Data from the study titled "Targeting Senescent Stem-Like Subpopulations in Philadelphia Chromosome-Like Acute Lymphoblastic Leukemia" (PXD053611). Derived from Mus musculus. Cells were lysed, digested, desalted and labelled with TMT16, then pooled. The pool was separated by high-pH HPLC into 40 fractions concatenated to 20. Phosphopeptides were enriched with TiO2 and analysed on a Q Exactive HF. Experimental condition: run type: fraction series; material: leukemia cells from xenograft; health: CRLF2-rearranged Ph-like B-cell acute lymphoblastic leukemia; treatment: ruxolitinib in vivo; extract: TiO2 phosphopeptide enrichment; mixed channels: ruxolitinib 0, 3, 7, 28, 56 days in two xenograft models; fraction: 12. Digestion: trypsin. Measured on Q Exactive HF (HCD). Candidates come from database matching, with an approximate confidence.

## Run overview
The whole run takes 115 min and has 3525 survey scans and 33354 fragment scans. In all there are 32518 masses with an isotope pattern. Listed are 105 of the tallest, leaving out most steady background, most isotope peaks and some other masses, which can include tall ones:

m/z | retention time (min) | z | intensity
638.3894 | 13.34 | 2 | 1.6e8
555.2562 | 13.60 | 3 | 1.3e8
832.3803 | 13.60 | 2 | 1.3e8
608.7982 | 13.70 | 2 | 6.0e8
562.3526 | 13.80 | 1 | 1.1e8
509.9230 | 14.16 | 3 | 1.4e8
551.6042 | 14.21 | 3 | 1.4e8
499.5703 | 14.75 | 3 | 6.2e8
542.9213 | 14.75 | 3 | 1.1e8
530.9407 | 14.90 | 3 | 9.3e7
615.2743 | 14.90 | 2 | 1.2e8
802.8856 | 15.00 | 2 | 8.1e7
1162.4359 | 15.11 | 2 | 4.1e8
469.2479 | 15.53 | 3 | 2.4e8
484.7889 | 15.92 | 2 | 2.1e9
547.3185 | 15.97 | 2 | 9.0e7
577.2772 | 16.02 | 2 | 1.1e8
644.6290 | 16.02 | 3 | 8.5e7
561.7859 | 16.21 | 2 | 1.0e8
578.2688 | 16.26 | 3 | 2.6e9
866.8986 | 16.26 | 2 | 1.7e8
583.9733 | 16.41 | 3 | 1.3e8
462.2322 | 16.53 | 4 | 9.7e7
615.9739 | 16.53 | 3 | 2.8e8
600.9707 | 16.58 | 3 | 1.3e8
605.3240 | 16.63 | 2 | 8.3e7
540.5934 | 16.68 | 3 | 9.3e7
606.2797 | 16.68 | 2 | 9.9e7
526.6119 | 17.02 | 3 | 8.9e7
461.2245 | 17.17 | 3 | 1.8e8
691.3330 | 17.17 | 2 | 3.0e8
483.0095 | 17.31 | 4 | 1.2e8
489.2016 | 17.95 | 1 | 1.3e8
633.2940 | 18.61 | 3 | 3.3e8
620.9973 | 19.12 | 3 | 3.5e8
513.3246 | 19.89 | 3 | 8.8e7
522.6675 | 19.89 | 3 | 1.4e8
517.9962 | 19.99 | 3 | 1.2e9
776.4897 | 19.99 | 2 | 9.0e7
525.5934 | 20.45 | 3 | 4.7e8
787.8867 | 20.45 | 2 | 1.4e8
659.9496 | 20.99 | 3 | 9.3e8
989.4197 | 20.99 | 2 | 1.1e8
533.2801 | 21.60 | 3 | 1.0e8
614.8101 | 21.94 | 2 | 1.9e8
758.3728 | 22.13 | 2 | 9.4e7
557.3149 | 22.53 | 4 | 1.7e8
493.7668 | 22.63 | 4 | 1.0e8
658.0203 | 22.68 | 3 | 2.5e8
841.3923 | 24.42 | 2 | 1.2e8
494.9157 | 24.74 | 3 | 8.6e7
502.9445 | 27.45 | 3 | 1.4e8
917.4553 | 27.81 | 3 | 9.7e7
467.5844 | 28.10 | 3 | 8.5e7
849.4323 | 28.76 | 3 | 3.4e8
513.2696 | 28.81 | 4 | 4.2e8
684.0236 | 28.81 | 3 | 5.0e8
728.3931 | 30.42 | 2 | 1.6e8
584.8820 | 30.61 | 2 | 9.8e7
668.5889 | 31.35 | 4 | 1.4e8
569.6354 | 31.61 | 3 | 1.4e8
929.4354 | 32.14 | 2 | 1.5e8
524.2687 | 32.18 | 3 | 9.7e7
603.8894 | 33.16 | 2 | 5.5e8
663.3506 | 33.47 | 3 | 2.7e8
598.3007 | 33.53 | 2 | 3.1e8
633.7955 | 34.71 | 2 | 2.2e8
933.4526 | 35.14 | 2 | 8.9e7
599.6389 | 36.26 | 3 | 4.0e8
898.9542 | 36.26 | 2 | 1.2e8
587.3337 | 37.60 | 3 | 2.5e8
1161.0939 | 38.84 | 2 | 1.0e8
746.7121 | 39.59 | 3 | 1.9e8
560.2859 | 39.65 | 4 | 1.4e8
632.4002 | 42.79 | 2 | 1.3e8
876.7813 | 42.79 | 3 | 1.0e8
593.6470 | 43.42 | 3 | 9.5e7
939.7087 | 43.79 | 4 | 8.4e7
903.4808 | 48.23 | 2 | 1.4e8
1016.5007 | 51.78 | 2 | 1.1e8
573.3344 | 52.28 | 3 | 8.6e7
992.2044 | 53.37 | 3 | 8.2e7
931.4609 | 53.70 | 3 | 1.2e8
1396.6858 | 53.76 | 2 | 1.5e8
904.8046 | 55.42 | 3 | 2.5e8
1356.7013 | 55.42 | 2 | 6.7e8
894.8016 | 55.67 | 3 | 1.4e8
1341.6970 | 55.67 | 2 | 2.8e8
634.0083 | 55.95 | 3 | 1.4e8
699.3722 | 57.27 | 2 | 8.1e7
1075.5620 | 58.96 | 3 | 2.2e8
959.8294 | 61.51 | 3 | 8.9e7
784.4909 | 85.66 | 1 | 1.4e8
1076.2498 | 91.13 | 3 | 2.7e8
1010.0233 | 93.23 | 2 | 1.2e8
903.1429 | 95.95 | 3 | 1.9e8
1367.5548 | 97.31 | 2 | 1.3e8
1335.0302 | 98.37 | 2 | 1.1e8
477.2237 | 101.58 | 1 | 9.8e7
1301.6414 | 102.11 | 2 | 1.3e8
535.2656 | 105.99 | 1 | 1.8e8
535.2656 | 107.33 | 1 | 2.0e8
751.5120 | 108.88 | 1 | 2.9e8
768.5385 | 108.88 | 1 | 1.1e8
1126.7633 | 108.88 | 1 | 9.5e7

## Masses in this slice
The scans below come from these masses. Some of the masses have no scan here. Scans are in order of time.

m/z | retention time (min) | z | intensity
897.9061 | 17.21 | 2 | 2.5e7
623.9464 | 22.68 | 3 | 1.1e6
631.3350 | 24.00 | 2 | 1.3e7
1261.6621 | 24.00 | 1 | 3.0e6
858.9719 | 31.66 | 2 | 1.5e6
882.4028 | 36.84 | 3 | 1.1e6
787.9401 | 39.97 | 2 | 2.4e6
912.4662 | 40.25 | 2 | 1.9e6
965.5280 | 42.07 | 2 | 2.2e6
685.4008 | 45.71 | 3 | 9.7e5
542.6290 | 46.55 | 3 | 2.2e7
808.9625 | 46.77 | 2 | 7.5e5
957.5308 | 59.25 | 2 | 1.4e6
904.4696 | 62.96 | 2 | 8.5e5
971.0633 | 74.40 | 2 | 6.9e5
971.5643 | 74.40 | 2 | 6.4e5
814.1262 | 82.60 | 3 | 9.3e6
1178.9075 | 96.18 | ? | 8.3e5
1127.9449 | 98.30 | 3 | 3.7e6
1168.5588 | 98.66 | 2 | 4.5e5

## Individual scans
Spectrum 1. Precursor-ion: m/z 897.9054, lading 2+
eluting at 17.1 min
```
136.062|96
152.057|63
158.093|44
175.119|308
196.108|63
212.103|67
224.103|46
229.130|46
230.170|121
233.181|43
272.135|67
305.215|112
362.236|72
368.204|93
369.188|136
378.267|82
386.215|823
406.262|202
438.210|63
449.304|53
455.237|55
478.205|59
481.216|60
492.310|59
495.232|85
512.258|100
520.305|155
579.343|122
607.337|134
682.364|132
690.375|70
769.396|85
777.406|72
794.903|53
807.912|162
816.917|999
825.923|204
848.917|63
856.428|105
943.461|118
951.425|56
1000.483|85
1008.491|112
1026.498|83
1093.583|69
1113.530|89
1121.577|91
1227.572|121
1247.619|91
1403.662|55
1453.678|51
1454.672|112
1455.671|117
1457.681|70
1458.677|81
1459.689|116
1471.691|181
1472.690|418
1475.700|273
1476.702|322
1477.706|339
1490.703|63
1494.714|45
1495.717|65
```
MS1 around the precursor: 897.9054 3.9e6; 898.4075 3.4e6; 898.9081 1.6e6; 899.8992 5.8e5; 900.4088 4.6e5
Peak identities: 386.215 [y3], 175.119 [y1], 406.262 [b1], 520.305 [b2], 369.188 [y3-NH3], 607.337 [b3], 682.364 [y7-H3PO4], 579.343 [a3], 943.461 [y10-H3PO4], 305.215 [tag ion], 1008.491 [b8-CH4SO], 856.428 [y9-H3PO4], 512.258 [y5-H3PO4], 368.204 [y3-H2O], 1121.577 [b9-CH4SO], 769.396 [y8-H3PO4], 378.267 [a1], 777.406 [b5-CH4SO], 690.375 [b4-CH4SO], 272.135 [y2-NH3], 848.917 [p-H3PO4++], 492.310 [a2], 455.237 [y4-H3PO4], 158.093 [y1-NH3]
Sequences that fit:
- [TMTpro]-TNSM[Oxidation]SSSGLGS[Phospho]PNR (0.99)

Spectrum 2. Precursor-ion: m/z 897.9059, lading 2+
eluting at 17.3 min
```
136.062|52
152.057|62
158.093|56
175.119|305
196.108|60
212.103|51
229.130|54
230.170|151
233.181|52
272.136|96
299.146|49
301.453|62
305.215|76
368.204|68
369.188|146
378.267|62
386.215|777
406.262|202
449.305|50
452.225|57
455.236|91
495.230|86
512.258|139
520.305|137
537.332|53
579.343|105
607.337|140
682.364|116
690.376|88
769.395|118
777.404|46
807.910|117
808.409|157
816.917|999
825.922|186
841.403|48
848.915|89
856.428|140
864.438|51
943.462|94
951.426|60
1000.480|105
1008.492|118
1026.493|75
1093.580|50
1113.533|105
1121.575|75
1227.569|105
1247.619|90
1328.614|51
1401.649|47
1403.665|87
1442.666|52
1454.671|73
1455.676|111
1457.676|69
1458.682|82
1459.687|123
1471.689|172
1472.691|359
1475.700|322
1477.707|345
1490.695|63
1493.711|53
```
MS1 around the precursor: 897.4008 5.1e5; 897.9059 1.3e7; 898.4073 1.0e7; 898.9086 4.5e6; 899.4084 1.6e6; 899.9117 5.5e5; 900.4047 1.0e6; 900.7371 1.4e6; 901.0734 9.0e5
The same precursor as scan 1 and at about the same time. The peaks in common include that scan's b1, b2, b3, y1 and y3.
Peak identities: 386.215 [y3], 175.119 [y1], 406.262 [b1], 369.188 [y3-NH3], 856.428 [y9-H3PO4], 607.337 [b3], 512.258 [y5-H3PO4], 520.305 [b2], 769.395 [y8-H3PO4], 1008.492 [b8-CH4SO], 682.364 [y7-H3PO4], 579.343 [a3], 272.136 [y2-NH3], 943.462 [y10-H3PO4], 455.236 [y4-H3PO4], 848.915 [p-H3PO4++], 690.376 [b4-CH4SO], 305.215 [tag ion], 1121.575 [b9-CH4SO], 368.204 [y3-H2O], 378.267 [a1], 158.093 [y1-NH3], 864.438 [b6-CH4SO], 841.403 [b5], 777.404 [b5-CH4SO]
Sequences that fit:
- [TMTpro]-TNSM[Oxidation]SSSGLGS[Phospho]PNR (0.99)

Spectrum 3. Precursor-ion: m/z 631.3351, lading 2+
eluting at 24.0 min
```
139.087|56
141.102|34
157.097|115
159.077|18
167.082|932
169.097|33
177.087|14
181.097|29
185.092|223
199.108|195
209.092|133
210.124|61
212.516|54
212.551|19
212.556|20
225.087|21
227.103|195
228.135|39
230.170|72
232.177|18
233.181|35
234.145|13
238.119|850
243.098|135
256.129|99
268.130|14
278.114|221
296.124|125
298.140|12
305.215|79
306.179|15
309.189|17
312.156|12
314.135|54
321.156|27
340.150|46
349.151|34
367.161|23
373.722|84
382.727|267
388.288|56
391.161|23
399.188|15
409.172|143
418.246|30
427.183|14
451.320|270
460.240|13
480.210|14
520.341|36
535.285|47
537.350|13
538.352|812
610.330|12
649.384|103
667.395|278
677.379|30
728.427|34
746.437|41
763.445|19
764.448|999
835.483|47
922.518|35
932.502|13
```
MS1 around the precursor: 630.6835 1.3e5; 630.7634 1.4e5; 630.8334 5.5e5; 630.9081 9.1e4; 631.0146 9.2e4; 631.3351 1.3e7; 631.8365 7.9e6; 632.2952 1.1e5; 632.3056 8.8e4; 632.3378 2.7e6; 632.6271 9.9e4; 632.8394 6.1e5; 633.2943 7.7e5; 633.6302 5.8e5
Peak identities: 764.448 [y4], 167.082 [internal PS-H2O], 238.119 [internal PSA-H2O], 538.352 [y2], 667.395 [y3], 451.320 [y1], 382.727 [y4++], 185.092 [internal PS], 227.103 [internal EP], 199.108 [internal EP-CO], 409.172 [b4-H2O], 243.098 [b2], 209.092 [internal EP-H2O], 296.124 [internal EPS-H2O], 157.097 [internal PS-CO], 649.384 [y3-H2O], 256.129 [internal PSA], 373.722 [y4-H2O++], 305.215 [tag ion], 314.135 [internal EPS], 835.483 [y5], 340.150 [b3], 746.437 [y4-H2O], 520.341 [y2-H2O], 922.518 [y6], 141.102 [internal AP-CO], 169.097 [internal AP], 418.246 [y5++], 225.087 [b2-H2O], 159.077 [internal SA], 399.188 [a4], 427.183 [b4], 480.210 [b5-H2O], 298.140 [internal APE], 312.156 [a3]
Sequences that fit:
- [Acetyl]-AEPSAPESK[TMTpro] (0.99)

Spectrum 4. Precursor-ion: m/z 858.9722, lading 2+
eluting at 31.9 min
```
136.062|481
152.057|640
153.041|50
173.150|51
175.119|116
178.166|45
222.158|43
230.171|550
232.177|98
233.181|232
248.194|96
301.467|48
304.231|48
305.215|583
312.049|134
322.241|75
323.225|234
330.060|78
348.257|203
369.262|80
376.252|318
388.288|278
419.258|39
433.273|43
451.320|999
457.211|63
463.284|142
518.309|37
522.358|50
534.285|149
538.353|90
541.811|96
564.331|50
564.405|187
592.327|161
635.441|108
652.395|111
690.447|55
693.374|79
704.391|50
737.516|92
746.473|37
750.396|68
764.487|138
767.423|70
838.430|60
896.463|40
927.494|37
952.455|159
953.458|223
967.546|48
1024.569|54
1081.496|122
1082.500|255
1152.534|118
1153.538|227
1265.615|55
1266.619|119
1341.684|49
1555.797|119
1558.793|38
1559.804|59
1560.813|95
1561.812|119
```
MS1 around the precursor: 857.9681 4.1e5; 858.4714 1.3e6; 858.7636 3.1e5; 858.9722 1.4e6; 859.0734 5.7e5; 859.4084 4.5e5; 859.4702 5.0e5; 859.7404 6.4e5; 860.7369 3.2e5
Peak identities: -
Sequences that fit: no peptide assigned
A peptide near this m/z would explain some peaks: [TMTpro]-ASETGSDEAIK[TMTpro] (2+), giving 451.320 [y1], 463.284 [b2], 564.405 [y2], 592.327 [b3], 635.441 [y3], 693.374 [b4], 750.396 [b5], 764.487 [y4], 952.455 [b7], 1081.496 [b8], 1152.534 [b9], 1265.615 [b10]

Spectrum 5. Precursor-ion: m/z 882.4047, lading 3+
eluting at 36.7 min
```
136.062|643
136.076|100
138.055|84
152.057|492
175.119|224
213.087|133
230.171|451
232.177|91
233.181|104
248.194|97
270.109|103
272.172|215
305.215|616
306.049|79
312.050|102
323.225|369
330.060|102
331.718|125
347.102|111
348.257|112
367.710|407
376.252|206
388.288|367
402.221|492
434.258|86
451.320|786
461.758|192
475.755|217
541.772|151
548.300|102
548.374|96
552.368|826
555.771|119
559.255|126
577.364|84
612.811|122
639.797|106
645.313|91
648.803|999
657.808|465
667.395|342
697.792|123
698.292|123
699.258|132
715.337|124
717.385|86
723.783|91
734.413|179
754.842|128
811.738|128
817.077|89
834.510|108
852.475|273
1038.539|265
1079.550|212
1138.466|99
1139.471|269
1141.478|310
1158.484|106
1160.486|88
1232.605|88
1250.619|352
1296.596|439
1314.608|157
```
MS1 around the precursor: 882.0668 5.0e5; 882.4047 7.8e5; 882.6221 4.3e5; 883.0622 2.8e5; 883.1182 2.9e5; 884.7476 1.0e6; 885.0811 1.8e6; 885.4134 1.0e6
Peak identities: 648.803 [b9-H3PO4++], 552.368 [y2], 451.320 [y1], 305.215 [tag ion], 402.221 [b5-H3PO4++], 1296.596 [b9-H3PO4], 367.710 [b4++], 1250.619 [y9], 667.395 [y3], 852.475 [y5], 1038.539 [y7], 475.755 [b6-H3PO4++], 376.252 [b1], 734.413 [b4], 213.087 [internal DP], 754.842 [b11-H3PO4++], 698.292 [b9++ M+1], 697.792 [b9++], 555.771 [b7-H3PO4++], 348.257 [a1], 347.102 [internal C[Carbamidomethyl]AD], 270.109 [internal PDG], 1232.605 [y9-H2O], 717.385 [b4-NH3]
Sequences that fit:
- [TMTpro]-ASRDS[Phospho]FC[Carbamidomethyl]ADPDGEGQDTK[TMTpro] at M+1 (0.99)

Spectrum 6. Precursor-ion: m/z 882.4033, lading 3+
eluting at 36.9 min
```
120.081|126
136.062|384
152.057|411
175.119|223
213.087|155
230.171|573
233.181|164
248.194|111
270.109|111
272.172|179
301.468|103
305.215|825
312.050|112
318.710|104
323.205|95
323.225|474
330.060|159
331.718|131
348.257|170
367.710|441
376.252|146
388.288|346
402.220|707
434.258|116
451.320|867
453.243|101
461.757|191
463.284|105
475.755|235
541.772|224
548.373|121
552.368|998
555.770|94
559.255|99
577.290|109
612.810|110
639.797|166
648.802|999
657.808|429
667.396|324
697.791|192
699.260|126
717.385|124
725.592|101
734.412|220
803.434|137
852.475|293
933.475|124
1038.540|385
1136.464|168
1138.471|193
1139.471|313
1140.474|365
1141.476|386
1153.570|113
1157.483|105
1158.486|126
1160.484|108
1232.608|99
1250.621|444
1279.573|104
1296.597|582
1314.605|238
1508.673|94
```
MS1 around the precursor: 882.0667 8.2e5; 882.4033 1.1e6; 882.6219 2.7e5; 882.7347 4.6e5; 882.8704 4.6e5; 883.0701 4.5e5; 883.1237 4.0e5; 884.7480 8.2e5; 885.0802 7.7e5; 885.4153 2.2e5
Peak identities: 648.802 [b9-H3PO4++], 552.368 [y2], 451.320 [y1], 305.215 [tag ion], 402.220 [b5-H3PO4++], 1296.597 [b9-H3PO4], 1250.621 [y9], 367.710 [b4++], 1038.540 [y7], 667.396 [y3], 852.475 [y5], 475.755 [b6-H3PO4++], 734.412 [b4], 697.791 [b9++], 348.257 [a1], 213.087 [internal DP], 376.252 [b1], 803.434 [b5-H3PO4], 120.081 [imm. F], 717.385 [b4-NH3], 1153.570 [y8], 270.109 [internal PDG], 577.290 [y8++], 463.284 [b2], 1232.608 [y9-H2O], 555.770 [b7-H3PO4++], 1508.673 [b11-H3PO4]
Sequences that fit:
- [TMTpro]-ASRDS[Phospho]FC[Carbamidomethyl]ADPDGEGQDTK[TMTpro] at M+1 (0.99)

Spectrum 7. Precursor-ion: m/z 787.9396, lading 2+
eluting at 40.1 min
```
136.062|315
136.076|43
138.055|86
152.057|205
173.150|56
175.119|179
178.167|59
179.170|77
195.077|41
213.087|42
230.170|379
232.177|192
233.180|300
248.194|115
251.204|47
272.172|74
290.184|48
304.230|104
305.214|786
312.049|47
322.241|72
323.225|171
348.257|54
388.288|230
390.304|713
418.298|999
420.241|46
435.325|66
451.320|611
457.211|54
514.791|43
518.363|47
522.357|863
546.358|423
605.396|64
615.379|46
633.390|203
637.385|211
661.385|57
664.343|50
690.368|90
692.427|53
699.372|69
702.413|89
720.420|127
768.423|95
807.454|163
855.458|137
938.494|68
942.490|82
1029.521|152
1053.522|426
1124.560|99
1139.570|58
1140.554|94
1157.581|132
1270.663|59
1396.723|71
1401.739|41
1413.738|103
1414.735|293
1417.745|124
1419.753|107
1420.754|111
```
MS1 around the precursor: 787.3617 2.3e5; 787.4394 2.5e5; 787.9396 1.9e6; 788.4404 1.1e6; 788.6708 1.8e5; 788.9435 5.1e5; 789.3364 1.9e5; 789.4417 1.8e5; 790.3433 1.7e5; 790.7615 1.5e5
Peak identities: 418.298 [b1], 522.357 [y2], 305.214 [tag ion], 390.304 [a1], 451.320 [y1], 1053.522 [b7], 546.358 [b2], 637.385 [y3], 633.390 [b3], 807.454 [b5], 1029.521 [y7], 855.458 [y5], 1157.581 [y8], 720.420 [b4], 1124.560 [b8], 768.423 [y4], 1140.554 [y8-NH3], 702.413 [b4-H2O], 942.490 [y6], 938.494 [b6], 605.396 [a3], 1139.570 [y8-H2O], 692.427 [a4], 518.363 [a2], 615.379 [b3-H2O]
Sequences that fit:
- [TMTpro]-IQSSSMDAK[TMTpro] (0.99)

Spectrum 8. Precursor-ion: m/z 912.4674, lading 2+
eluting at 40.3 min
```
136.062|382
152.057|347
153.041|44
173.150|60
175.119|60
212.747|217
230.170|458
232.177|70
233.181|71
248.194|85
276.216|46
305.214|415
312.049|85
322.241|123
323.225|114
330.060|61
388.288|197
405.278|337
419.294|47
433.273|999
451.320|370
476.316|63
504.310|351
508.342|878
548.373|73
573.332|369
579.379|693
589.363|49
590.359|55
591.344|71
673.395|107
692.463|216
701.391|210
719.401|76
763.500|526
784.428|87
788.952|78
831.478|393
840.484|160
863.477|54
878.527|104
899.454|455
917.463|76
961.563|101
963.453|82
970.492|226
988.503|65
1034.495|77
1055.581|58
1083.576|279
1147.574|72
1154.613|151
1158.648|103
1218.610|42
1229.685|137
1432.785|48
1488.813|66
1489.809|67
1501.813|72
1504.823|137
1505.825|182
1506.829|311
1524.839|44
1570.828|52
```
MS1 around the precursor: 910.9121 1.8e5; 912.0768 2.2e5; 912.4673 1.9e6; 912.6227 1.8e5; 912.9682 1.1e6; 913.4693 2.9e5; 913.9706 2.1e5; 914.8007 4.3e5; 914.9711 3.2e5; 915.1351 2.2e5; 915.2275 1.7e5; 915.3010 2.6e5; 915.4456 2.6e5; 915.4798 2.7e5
Peak identities: 433.273 [b1], 508.342 [y2], 579.379 [y3], 763.500 [y5], 305.214 [tag ion], 451.320 [y1], 573.332 [b3-H3PO4], 504.310 [b2], 405.278 [a1], 692.463 [y4], 701.391 [b4-H3PO4], 878.527 [y6], 961.563 [y7-CH4SO], 963.453 [b6-H3PO4], 1034.495 [b7-H3PO4], 1147.574 [b8-H3PO4], 476.316 [a2], 863.477 [p-H3PO4++], 1218.610 [b9-H3PO4]
Sequences that fit:
- [TMTpro]-QAS[Phospho]QM[Oxidation]DALAGK[TMTpro] (0.99)

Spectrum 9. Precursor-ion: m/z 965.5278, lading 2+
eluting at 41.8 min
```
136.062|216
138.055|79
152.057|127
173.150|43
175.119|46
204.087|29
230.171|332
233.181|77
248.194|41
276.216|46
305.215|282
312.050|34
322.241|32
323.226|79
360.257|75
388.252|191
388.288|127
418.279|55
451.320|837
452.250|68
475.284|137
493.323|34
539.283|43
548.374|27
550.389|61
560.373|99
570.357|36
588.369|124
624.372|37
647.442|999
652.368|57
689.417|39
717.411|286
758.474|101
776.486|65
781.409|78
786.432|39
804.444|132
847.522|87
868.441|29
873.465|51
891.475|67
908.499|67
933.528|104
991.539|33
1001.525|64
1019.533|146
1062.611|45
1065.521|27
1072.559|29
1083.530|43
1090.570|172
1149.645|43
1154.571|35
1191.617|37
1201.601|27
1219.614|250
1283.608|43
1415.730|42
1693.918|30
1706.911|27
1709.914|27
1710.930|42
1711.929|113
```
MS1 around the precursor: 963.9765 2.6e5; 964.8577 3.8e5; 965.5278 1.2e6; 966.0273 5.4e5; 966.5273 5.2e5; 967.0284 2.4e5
Peak identities: 647.442 [y3], 451.320 [y1], 717.411 [b4-CH4SO], 305.215 [tag ion], 1219.614 [b9-CH4SO], 1090.570 [b8-CH4SO], 1019.533 [b7-CH4SO], 475.284 [b2-CH4SO], 804.444 [b5-CH4SO], 588.369 [b3-CH4SO], 933.528 [p-CH4SO++], 758.474 [y4-H2O], 847.522 [y5], 781.409 [b4], 452.250 [b1], 891.475 [b6-CH4SO], 776.486 [y4], 550.389 [y2], 652.368 [b3], 1062.611 [y7], 1083.530 [b7], 1283.608 [b9], 1149.645 [y8], 539.283 [b2], 1415.730 [b11-CH4SO], 624.372 [a3], 1154.571 [b8], 868.441 [b5], 1065.521 [b7-H2O]
Sequences that fit:
- [TMTpro]-M[Oxidation]SLESSQAEPVK[TMTpro] (0.99)

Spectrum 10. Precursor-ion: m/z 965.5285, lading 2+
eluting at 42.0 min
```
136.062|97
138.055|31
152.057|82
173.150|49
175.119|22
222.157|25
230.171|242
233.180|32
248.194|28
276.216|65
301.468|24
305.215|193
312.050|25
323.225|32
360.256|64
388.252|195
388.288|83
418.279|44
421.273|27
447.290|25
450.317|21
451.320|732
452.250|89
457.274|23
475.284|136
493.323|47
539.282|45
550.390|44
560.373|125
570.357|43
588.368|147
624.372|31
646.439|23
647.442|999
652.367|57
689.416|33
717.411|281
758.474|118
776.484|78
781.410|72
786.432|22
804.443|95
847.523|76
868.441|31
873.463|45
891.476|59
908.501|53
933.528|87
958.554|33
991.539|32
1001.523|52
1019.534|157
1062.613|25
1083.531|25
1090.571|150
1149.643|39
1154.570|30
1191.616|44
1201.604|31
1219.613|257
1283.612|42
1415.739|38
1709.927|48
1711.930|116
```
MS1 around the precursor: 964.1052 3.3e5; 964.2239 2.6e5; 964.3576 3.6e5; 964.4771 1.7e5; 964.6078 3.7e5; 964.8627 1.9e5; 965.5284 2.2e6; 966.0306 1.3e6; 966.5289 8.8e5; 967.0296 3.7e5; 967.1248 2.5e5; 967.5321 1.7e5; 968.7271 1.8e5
The same precursor as scan 9 and at about the same time. Shared peaks include that scan's b9, y1, y2, y3, y4, y5, y7 and y8.
Peak identities: 647.442 [y3], 451.320 [y1], 717.411 [b4-CH4SO], 1219.613 [b9-CH4SO], 305.215 [tag ion], 1019.534 [b7-CH4SO], 1090.571 [b8-CH4SO], 588.368 [b3-CH4SO], 475.284 [b2-CH4SO], 758.474 [y4-H2O], 804.443 [b5-CH4SO], 452.250 [b1], 933.528 [p-CH4SO++], 776.484 [y4], 847.523 [y5], 781.410 [b4], 891.476 [b6-CH4SO], 652.367 [b3], 539.282 [b2], 550.390 [y2], 1283.612 [b9], 1149.643 [y8], 1415.739 [b11-CH4SO], 958.554 [y6-NH3], 868.441 [b5], 624.372 [a3], 1154.570 [b8], 1083.531 [b7], 1062.613 [y7]
Sequences that fit:
- [TMTpro]-M[Oxidation]SLESSQAEPVK[TMTpro] (0.99)

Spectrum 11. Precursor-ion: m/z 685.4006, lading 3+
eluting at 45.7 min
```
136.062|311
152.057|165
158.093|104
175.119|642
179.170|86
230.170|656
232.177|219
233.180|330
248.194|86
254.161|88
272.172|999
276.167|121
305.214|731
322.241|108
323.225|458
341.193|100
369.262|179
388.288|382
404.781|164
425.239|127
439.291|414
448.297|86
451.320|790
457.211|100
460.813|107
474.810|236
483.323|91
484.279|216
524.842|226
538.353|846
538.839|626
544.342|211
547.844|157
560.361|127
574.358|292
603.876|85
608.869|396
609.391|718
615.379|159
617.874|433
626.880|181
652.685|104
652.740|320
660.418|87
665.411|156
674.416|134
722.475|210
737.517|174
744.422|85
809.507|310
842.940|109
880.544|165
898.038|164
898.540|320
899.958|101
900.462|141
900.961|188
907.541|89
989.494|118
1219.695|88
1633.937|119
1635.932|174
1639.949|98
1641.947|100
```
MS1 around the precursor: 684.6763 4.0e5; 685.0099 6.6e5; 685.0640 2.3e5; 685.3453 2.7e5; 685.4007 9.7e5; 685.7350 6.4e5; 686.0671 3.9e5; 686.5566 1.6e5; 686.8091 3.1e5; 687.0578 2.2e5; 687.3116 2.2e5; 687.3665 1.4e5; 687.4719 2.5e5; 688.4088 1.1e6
Peak identities: 538.353 [y2], 451.320 [y1], 305.214 [tag ion], 609.391 [y3], 538.839 [b5-H3PO4++], 617.874 [b7-H3PO4++], 439.291 [b3-H3PO4++], 652.740 [p-H3PO4+++], 809.507 [y5], 574.358 [b6-H3PO4++], 474.810 [b4-H3PO4++], 722.475 [y4], 369.262 [b1++], 737.517 [b1], 880.544 [y6], 404.781 [b2++], 674.416 [b8-H3PO4++], 1219.695 [y10-H3PO4]
Sequences that fit:
- [TMTpro]-K[TMTpro]AS[Phospho]AQASLASK[TMTpro] (0.99)

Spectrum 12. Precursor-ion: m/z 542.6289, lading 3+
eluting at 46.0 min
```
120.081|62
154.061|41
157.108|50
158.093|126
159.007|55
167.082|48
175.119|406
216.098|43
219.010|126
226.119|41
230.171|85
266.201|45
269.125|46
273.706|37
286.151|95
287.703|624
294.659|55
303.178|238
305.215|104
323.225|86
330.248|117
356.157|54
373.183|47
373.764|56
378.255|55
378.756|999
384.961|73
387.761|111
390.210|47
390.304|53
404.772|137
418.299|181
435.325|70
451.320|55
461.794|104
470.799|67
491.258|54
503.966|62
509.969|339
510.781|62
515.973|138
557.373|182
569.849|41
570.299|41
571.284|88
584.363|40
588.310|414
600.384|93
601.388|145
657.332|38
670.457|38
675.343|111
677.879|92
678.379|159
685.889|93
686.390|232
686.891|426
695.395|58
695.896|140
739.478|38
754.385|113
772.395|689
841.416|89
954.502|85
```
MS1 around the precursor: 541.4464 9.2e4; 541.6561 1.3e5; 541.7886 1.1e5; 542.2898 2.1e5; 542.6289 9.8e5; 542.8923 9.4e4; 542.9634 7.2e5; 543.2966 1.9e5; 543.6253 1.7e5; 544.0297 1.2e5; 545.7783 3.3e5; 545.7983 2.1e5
Peak identities: 378.756 [b4-H3PO4++], 772.395 [y7], 287.703 [b2++], 588.310 [y5], 175.119 [y1], 509.969 [p-H3PO4+++], 303.178 [y2], 557.373 [b2-NH3], 418.299 [b1], 158.093 [y1-NH3], 754.385 [y7-H2O], 675.343 [y6], 305.215 [tag ion], 286.151 [y2-NH3], 841.416 [y8-H3PO4], 571.284 [y5-NH3], 954.502 [y9-H3PO4], 470.799 [b6-H3PO4++], 510.781 [b6-H2O++], 294.659 [y5++], 491.258 [y4], 390.304 [a1], 157.108 [y1-H2O], 390.210 [y3], 373.183 [y3-NH3], 216.098 [internal SQ], 570.299 [y5-H2O], 569.849 [b8-H3PO4++], 657.332 [y6-H2O], 670.457 [b3-NH3]
Sequences that fit:
- [TMTpro]-LRLS[Phospho]PSPTSQR (0.99)

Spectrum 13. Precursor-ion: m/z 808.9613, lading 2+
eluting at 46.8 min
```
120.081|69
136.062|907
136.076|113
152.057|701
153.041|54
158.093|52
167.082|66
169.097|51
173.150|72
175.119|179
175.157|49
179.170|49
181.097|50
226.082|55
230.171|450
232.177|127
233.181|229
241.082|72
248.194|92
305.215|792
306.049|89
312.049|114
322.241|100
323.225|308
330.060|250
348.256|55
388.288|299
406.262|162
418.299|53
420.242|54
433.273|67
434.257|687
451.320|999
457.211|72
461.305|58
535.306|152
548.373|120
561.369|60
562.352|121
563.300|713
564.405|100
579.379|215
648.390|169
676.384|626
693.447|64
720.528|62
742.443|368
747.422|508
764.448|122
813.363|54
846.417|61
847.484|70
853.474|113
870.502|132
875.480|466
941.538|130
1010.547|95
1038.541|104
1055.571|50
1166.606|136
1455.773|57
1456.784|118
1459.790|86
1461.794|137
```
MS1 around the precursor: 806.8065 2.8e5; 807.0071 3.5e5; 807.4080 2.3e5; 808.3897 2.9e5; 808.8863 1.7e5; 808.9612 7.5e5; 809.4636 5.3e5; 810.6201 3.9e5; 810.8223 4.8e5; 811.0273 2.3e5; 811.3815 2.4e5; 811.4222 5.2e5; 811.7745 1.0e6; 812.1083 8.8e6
Peak identities: 451.320 [y1], 305.215 [tag ion], 563.300 [b2], 434.257 [b1], 676.384 [b3], 747.422 [b4], 875.480 [b5], 742.443 [y3], 579.379 [y2], 648.390 [a3], 406.262 [a1], 535.306 [a2], 1166.606 [b7], 870.502 [y4], 941.538 [y5], 562.352 [y2-NH3], 136.076 [imm. Y], 853.474 [y4-NH3], 1038.541 [b6], 1010.547 [a6], 847.484 [a5], 561.369 [y2-H2O]
Sequences that fit:
- [TMTpro]-EELAQYQK[TMTpro] (0.99)

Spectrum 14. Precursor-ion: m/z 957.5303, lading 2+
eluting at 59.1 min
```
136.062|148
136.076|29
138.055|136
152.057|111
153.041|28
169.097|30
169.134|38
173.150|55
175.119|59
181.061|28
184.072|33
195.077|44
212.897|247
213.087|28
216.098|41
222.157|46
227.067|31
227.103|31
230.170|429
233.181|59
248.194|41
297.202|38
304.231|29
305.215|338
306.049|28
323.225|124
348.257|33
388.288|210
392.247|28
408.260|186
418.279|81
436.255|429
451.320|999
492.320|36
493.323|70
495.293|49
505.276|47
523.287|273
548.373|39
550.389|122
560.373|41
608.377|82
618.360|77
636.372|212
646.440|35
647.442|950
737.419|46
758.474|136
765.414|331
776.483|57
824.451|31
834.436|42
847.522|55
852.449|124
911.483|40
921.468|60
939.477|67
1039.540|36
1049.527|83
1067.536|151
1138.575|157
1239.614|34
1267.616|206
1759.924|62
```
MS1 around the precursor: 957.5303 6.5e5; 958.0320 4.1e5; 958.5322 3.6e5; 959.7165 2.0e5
Compared with scan 9, this peptide measures about 15.99 Da lighter. The peaks in common include that scan's y1, y2, y3, y4 and y5. Shifted by that mass: that scan's b1 to 436.255, b2 to 523.287, b3 to 636.372, b4 to 765.414, b5 to 852.449.
Peak identities: 451.320 [y1], 647.442 [y3], 436.255 [b1], 305.215 [tag ion], 765.414 [b4], 523.287 [b2], 636.372 [b3], 1267.616 [b9], 408.260 [a1], 1138.575 [b8], 1067.536 [b7], 758.474 [y4-H2O], 852.449 [b5], 550.389 [y2], 1049.527 [b7-H2O], 608.377 [a3], 618.360 [b3-H2O], 939.477 [b6], 921.468 [b6-H2O], 776.483 [y4], 847.522 [y5], 495.293 [a2], 505.276 [b2-H2O], 737.419 [a4], 834.436 [b5-H2O], 216.098 [internal SQ], 911.483 [a6], 1039.540 [a7], 1239.614 [a9], 824.451 [a5], 227.103 [internal EP]
Sequences that fit:
- [TMTpro]-MSLESSQAEPVK[TMTpro] (0.99)

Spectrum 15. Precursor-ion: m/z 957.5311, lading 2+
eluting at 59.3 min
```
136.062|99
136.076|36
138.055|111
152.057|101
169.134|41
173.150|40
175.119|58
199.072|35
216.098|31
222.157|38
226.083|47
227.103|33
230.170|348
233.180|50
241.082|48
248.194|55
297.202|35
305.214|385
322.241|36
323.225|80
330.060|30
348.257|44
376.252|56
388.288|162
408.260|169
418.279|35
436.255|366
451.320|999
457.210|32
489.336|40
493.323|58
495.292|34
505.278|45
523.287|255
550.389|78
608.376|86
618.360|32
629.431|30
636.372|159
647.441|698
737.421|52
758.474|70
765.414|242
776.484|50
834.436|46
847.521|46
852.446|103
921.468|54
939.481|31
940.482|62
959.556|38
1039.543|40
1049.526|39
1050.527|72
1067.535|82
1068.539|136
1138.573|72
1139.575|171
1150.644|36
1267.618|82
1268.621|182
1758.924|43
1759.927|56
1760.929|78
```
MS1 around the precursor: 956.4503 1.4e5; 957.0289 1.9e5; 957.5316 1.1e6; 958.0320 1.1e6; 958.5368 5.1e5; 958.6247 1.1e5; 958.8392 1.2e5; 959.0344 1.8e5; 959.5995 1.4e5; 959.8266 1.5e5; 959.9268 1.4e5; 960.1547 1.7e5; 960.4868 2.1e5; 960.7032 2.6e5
Same precursor as scan 14 and at about the same time. The peaks in common include that scan's b7, b8, b9, y1, y2, y3, y4 and y5.
Peak identities: 451.320 [y1], 647.441 [y3], 305.214 [tag ion], 436.255 [b1], 523.287 [b2], 765.414 [b4], 408.260 [a1], 636.372 [b3], 852.446 [b5], 608.376 [a3], 1067.535 [b7], 1267.618 [b9], 550.389 [y2], 1138.573 [b8], 758.474 [y4-H2O], 921.468 [b6-H2O], 737.421 [a4], 776.484 [y4], 834.436 [b5-H2O], 847.521 [y5], 505.278 [b2-H2O], 1039.543 [a7], 1049.526 [b7-H2O], 495.292 [a2], 227.103 [internal EP], 618.360 [b3-H2O], 939.481 [b6], 216.098 [internal SQ], 629.431 [y3-H2O]
Sequences that fit:
- [TMTpro]-MSLESSQAEPVK[TMTpro] (0.99)

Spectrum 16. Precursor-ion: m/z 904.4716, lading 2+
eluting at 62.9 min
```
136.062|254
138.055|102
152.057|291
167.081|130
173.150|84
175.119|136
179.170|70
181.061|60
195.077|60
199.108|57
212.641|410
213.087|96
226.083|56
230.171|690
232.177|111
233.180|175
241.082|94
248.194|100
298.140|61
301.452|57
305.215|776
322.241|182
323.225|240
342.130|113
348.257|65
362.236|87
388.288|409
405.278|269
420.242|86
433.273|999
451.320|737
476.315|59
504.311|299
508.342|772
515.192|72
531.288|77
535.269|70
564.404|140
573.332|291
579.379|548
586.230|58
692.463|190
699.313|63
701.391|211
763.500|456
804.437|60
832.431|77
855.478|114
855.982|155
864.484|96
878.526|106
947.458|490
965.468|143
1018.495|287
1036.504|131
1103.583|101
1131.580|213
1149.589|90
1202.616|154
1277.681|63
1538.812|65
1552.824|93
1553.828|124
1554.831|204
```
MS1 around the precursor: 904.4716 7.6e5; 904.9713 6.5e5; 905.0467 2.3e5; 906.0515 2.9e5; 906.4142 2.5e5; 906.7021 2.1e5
Relative to scan 8, this peptide measures about 15.99 Da lighter. Recurring here: that scan's b1, b2, y1, y2, y3, y4, y5 and y6.
Peak identities: 433.273 [b1], 305.215 [tag ion], 508.342 [y2], 451.320 [y1], 579.379 [y3], 947.458 [b6-H3PO4], 763.500 [y5], 504.311 [b2], 573.332 [b3-H3PO4], 1018.495 [b7-H3PO4], 405.278 [a1], 1131.580 [b8-H3PO4], 701.391 [b4-H3PO4], 692.463 [y4], 855.982 [p-H3PO4++ M+1], 1202.616 [b9-H3PO4], 855.478 [p-H3PO4++], 878.526 [y6], 832.431 [b5-H3PO4], 1277.681 [y10-H3PO4], 476.315 [a2]
Sequences that fit:
- [TMTpro]-QAS[Phospho]QMDALAGK[TMTpro] (0.99)

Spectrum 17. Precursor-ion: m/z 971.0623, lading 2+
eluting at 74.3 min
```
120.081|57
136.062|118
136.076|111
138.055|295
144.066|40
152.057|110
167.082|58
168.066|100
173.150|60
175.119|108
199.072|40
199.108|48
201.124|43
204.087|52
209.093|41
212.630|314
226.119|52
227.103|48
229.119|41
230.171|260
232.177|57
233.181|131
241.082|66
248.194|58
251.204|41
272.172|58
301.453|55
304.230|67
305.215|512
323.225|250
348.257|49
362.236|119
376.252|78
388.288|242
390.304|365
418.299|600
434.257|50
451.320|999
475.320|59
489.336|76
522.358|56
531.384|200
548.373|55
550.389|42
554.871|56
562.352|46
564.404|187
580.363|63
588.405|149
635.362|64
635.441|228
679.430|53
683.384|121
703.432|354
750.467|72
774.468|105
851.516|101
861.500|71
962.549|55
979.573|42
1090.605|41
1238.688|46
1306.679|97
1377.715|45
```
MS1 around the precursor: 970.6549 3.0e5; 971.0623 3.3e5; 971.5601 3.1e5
Peak identities: 451.320 [y1], 418.299 [b1], 305.215 [tag ion], 390.304 [a1], 703.432 [b4], 635.441 [y3], 531.384 [b2], 564.404 [y2], 588.405 [b3], 774.468 [b5], 851.516 [y5], 1306.679 [b10], 750.467 [y4], 861.500 [b6], 962.549 [b7], 1238.688 [y9], 1377.715 [b11], 979.573 [y6], 1090.605 [b8]
Sequences that fit:
- [TMTpro]-IIGDASTQTDALK[TMTpro] (0.99)

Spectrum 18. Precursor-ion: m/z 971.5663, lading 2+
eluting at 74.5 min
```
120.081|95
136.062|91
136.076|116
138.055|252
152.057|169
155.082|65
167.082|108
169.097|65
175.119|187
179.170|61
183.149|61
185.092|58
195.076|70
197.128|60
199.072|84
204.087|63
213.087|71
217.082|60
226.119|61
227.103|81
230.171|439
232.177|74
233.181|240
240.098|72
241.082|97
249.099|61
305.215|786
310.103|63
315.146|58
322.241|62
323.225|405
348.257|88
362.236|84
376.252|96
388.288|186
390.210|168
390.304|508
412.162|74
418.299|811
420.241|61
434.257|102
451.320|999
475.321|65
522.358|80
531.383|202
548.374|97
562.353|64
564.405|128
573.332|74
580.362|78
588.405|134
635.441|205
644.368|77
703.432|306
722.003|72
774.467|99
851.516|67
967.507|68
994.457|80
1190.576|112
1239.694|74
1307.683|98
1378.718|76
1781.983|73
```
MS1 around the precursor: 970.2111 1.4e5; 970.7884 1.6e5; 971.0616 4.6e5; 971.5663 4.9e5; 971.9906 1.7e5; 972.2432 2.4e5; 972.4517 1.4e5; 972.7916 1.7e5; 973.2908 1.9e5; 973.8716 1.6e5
Peak identities: 451.320 [y1], 418.299 [b1], 305.215 [tag ion], 390.304 [a1], 703.432 [b4], 635.441 [y3], 531.383 [b2], 588.405 [b3], 564.405 [y2], 774.467 [b5], 851.516 [y5]
Sequences that fit:
- [TMTpro]-IIGDASTQTDALK[TMTpro] at M+1 (0.95)

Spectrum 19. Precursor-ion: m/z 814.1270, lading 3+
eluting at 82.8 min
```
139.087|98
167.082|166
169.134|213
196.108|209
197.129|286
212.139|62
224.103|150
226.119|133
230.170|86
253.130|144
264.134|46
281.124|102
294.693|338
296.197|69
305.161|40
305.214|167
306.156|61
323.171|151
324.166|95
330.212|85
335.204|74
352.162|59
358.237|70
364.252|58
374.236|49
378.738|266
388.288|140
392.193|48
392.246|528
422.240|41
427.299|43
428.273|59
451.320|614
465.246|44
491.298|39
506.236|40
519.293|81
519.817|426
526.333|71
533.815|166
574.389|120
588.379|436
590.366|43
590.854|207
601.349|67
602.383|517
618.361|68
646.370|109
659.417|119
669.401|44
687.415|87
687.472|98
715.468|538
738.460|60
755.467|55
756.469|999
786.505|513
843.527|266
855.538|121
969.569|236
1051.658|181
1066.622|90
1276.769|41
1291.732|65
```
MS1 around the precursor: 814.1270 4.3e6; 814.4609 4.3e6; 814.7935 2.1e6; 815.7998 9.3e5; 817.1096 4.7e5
Peak identities: 756.469 [y4], 451.320 [y1], 715.468 [b4], 392.246 [b1], 602.383 [b3], 786.505 [b5], 588.379 [y2], 294.693 [y2++], 197.129 [internal PV], 378.738 [y4++], 843.527 [b6], 969.569 [b8-H3PO4], 169.134 [internal PV-CO], 1051.658 [y7], 305.214 [tag ion], 323.171 [internal PPQ], 226.119 [internal PQ], 855.538 [y5], 574.389 [a3], 659.417 [y3], 687.472 [a4], 1066.622 [b9-H3PO4], 687.415 [y10++], 330.212 [y3++], 519.293 [internal PPQPV], 526.333 [y7++], 296.197 [internal PVV], 618.361 [internal PPQPVV], 601.349 [internal PVVPAH], 1291.732 [b11-H3PO4], 306.156 [internal PAH], 738.460 [y4-H2O], 428.273 [y5++], 364.252 [a1], 590.366 [y8++], 422.240 [internal PQPV], 1276.769 [y9]
Sequences that fit:
- [TMTpro]-SPLLAGGS[Phospho]PPQPVVPAHK[TMTpro] (0.99)

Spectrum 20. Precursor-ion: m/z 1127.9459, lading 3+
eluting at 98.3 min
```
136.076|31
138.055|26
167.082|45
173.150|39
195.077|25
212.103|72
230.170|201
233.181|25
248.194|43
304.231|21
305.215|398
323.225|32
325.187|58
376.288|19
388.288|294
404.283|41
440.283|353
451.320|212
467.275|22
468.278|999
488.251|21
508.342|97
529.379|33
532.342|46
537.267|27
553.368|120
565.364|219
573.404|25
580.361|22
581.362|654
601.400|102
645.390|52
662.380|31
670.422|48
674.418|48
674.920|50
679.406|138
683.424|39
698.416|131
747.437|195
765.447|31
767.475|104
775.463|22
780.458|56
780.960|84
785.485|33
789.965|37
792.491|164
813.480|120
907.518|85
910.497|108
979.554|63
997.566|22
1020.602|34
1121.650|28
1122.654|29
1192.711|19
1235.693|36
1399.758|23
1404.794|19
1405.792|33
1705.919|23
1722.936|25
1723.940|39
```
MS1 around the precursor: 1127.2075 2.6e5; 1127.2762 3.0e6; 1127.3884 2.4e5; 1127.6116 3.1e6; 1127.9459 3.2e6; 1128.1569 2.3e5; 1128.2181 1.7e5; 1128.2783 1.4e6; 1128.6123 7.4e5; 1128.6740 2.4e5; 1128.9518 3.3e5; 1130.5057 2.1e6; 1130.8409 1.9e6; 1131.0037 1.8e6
Peak identities: 468.278 [b1], 581.362 [b2], 305.215 [tag ion], 440.283 [a1], 565.364 [y3], 451.320 [y1], 747.437 [b4-H3PO4], 792.491 [y5], 679.406 [y4], 553.368 [a2], 813.480 [internal PAK[TMTpro]PD], 601.400 [internal PAK[TMTpro]], 508.342 [y2], 907.518 [y6], 780.960 [b9-H3PO4++ M+1], 212.103 [internal PN], 325.187 [internal PNL], 780.458 [b9-H3PO4++], 645.390 [internal K[TMTpro]PD], 674.920 [b7-H3PO4++ M+1], 674.418 [b7-H3PO4++], 1723.940 [y13 M+1], 1235.693 [y9], 1020.602 [y7], 136.076 [imm. Y], 662.380 [y4-NH3], 1122.654 [y8 M+1], 1121.650 [y8], 537.267 [internal PDPNL], 1722.936 [y13], 1705.919 [y13-NH3], 775.463 [y5-NH3], 488.251 [internal PNLY]
Sequences that fit:
- [TMTpro]-YLPS[Phospho]PAK[TMTpro]PDPNLYNTLDLNGGK[TMTpro] at M+2 (0.98)

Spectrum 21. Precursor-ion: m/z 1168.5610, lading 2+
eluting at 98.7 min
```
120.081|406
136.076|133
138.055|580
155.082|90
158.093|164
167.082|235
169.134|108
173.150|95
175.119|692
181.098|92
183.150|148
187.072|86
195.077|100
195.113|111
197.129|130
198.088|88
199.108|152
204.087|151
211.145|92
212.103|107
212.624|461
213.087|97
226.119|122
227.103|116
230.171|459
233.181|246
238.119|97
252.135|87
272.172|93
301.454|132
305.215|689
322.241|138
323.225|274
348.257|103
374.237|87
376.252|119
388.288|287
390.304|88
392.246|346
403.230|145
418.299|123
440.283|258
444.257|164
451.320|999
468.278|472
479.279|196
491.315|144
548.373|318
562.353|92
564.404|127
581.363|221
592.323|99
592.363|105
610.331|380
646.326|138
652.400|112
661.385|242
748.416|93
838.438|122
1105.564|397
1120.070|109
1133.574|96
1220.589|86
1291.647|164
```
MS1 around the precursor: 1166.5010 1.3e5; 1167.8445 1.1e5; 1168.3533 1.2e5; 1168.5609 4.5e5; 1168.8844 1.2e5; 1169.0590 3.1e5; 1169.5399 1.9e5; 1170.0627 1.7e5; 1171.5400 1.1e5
Peak identities: 175.119 [y1], 305.215 [tag ion], 120.081 [imm. F], 1105.564 [y9], 392.246 [b1], 661.385 [b4-H3PO4], 479.279 [b2], 158.093 [y1-NH3], 403.230 [y3], 592.363 [b3], 1133.574 [b9-H3PO4], 748.416 [b5-H3PO4], 1220.589 [y10]
Sequences that fit:
- [TMTpro]-SSLS[Phospho]SAQADFNQLAELDR (0.65)
- [TMTpro]-SSLSS[Phospho]AQADFNQLAELDR (0.30)
The fragments leave the site open.

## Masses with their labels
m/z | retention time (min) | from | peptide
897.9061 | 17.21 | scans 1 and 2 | [TMTpro]-TNSM[Oxidation]SSSGLGS[Phospho]PNR
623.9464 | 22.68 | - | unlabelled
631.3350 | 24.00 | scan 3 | [Acetyl]-AEPSAPESK[TMTpro]
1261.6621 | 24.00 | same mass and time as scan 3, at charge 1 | [Acetyl]-AEPSAPESK[TMTpro]
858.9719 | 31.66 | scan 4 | unlabelled
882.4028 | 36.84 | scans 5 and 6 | [TMTpro]-ASRDS[Phospho]FC[Carbamidomethyl]ADPDGEGQDTK[TMTpro] at M+1
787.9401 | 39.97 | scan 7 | [TMTpro]-IQSSSMDAK[TMTpro]
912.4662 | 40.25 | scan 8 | [TMTpro]-QAS[Phospho]QM[Oxidation]DALAGK[TMTpro]
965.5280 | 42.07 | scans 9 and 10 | [TMTpro]-M[Oxidation]SLESSQAEPVK[TMTpro]
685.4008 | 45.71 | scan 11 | [TMTpro]-K[TMTpro]AS[Phospho]AQASLASK[TMTpro]
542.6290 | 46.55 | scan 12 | [TMTpro]-LRLS[Phospho]PSPTSQR
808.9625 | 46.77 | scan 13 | [TMTpro]-EELAQYQK[TMTpro]
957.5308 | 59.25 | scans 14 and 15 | [TMTpro]-MSLESSQAEPVK[TMTpro]
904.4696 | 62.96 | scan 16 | [TMTpro]-QAS[Phospho]QMDALAGK[TMTpro]
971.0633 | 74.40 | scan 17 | [TMTpro]-IIGDASTQTDALK[TMTpro]
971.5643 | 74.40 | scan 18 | [TMTpro]-IIGDASTQTDALK[TMTpro] at M+1
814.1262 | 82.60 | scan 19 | [TMTpro]-SPLLAGGS[Phospho]PPQPVVPAHK[TMTpro]
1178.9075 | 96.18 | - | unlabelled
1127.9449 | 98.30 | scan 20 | [TMTpro]-YLPS[Phospho]PAK[TMTpro]PDPNLYNTLDLNGGK[TMTpro] at M+2
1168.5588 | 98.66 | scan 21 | [TMTpro]-SSLS[Phospho]SAQADFNQLAELDR (site uncertain)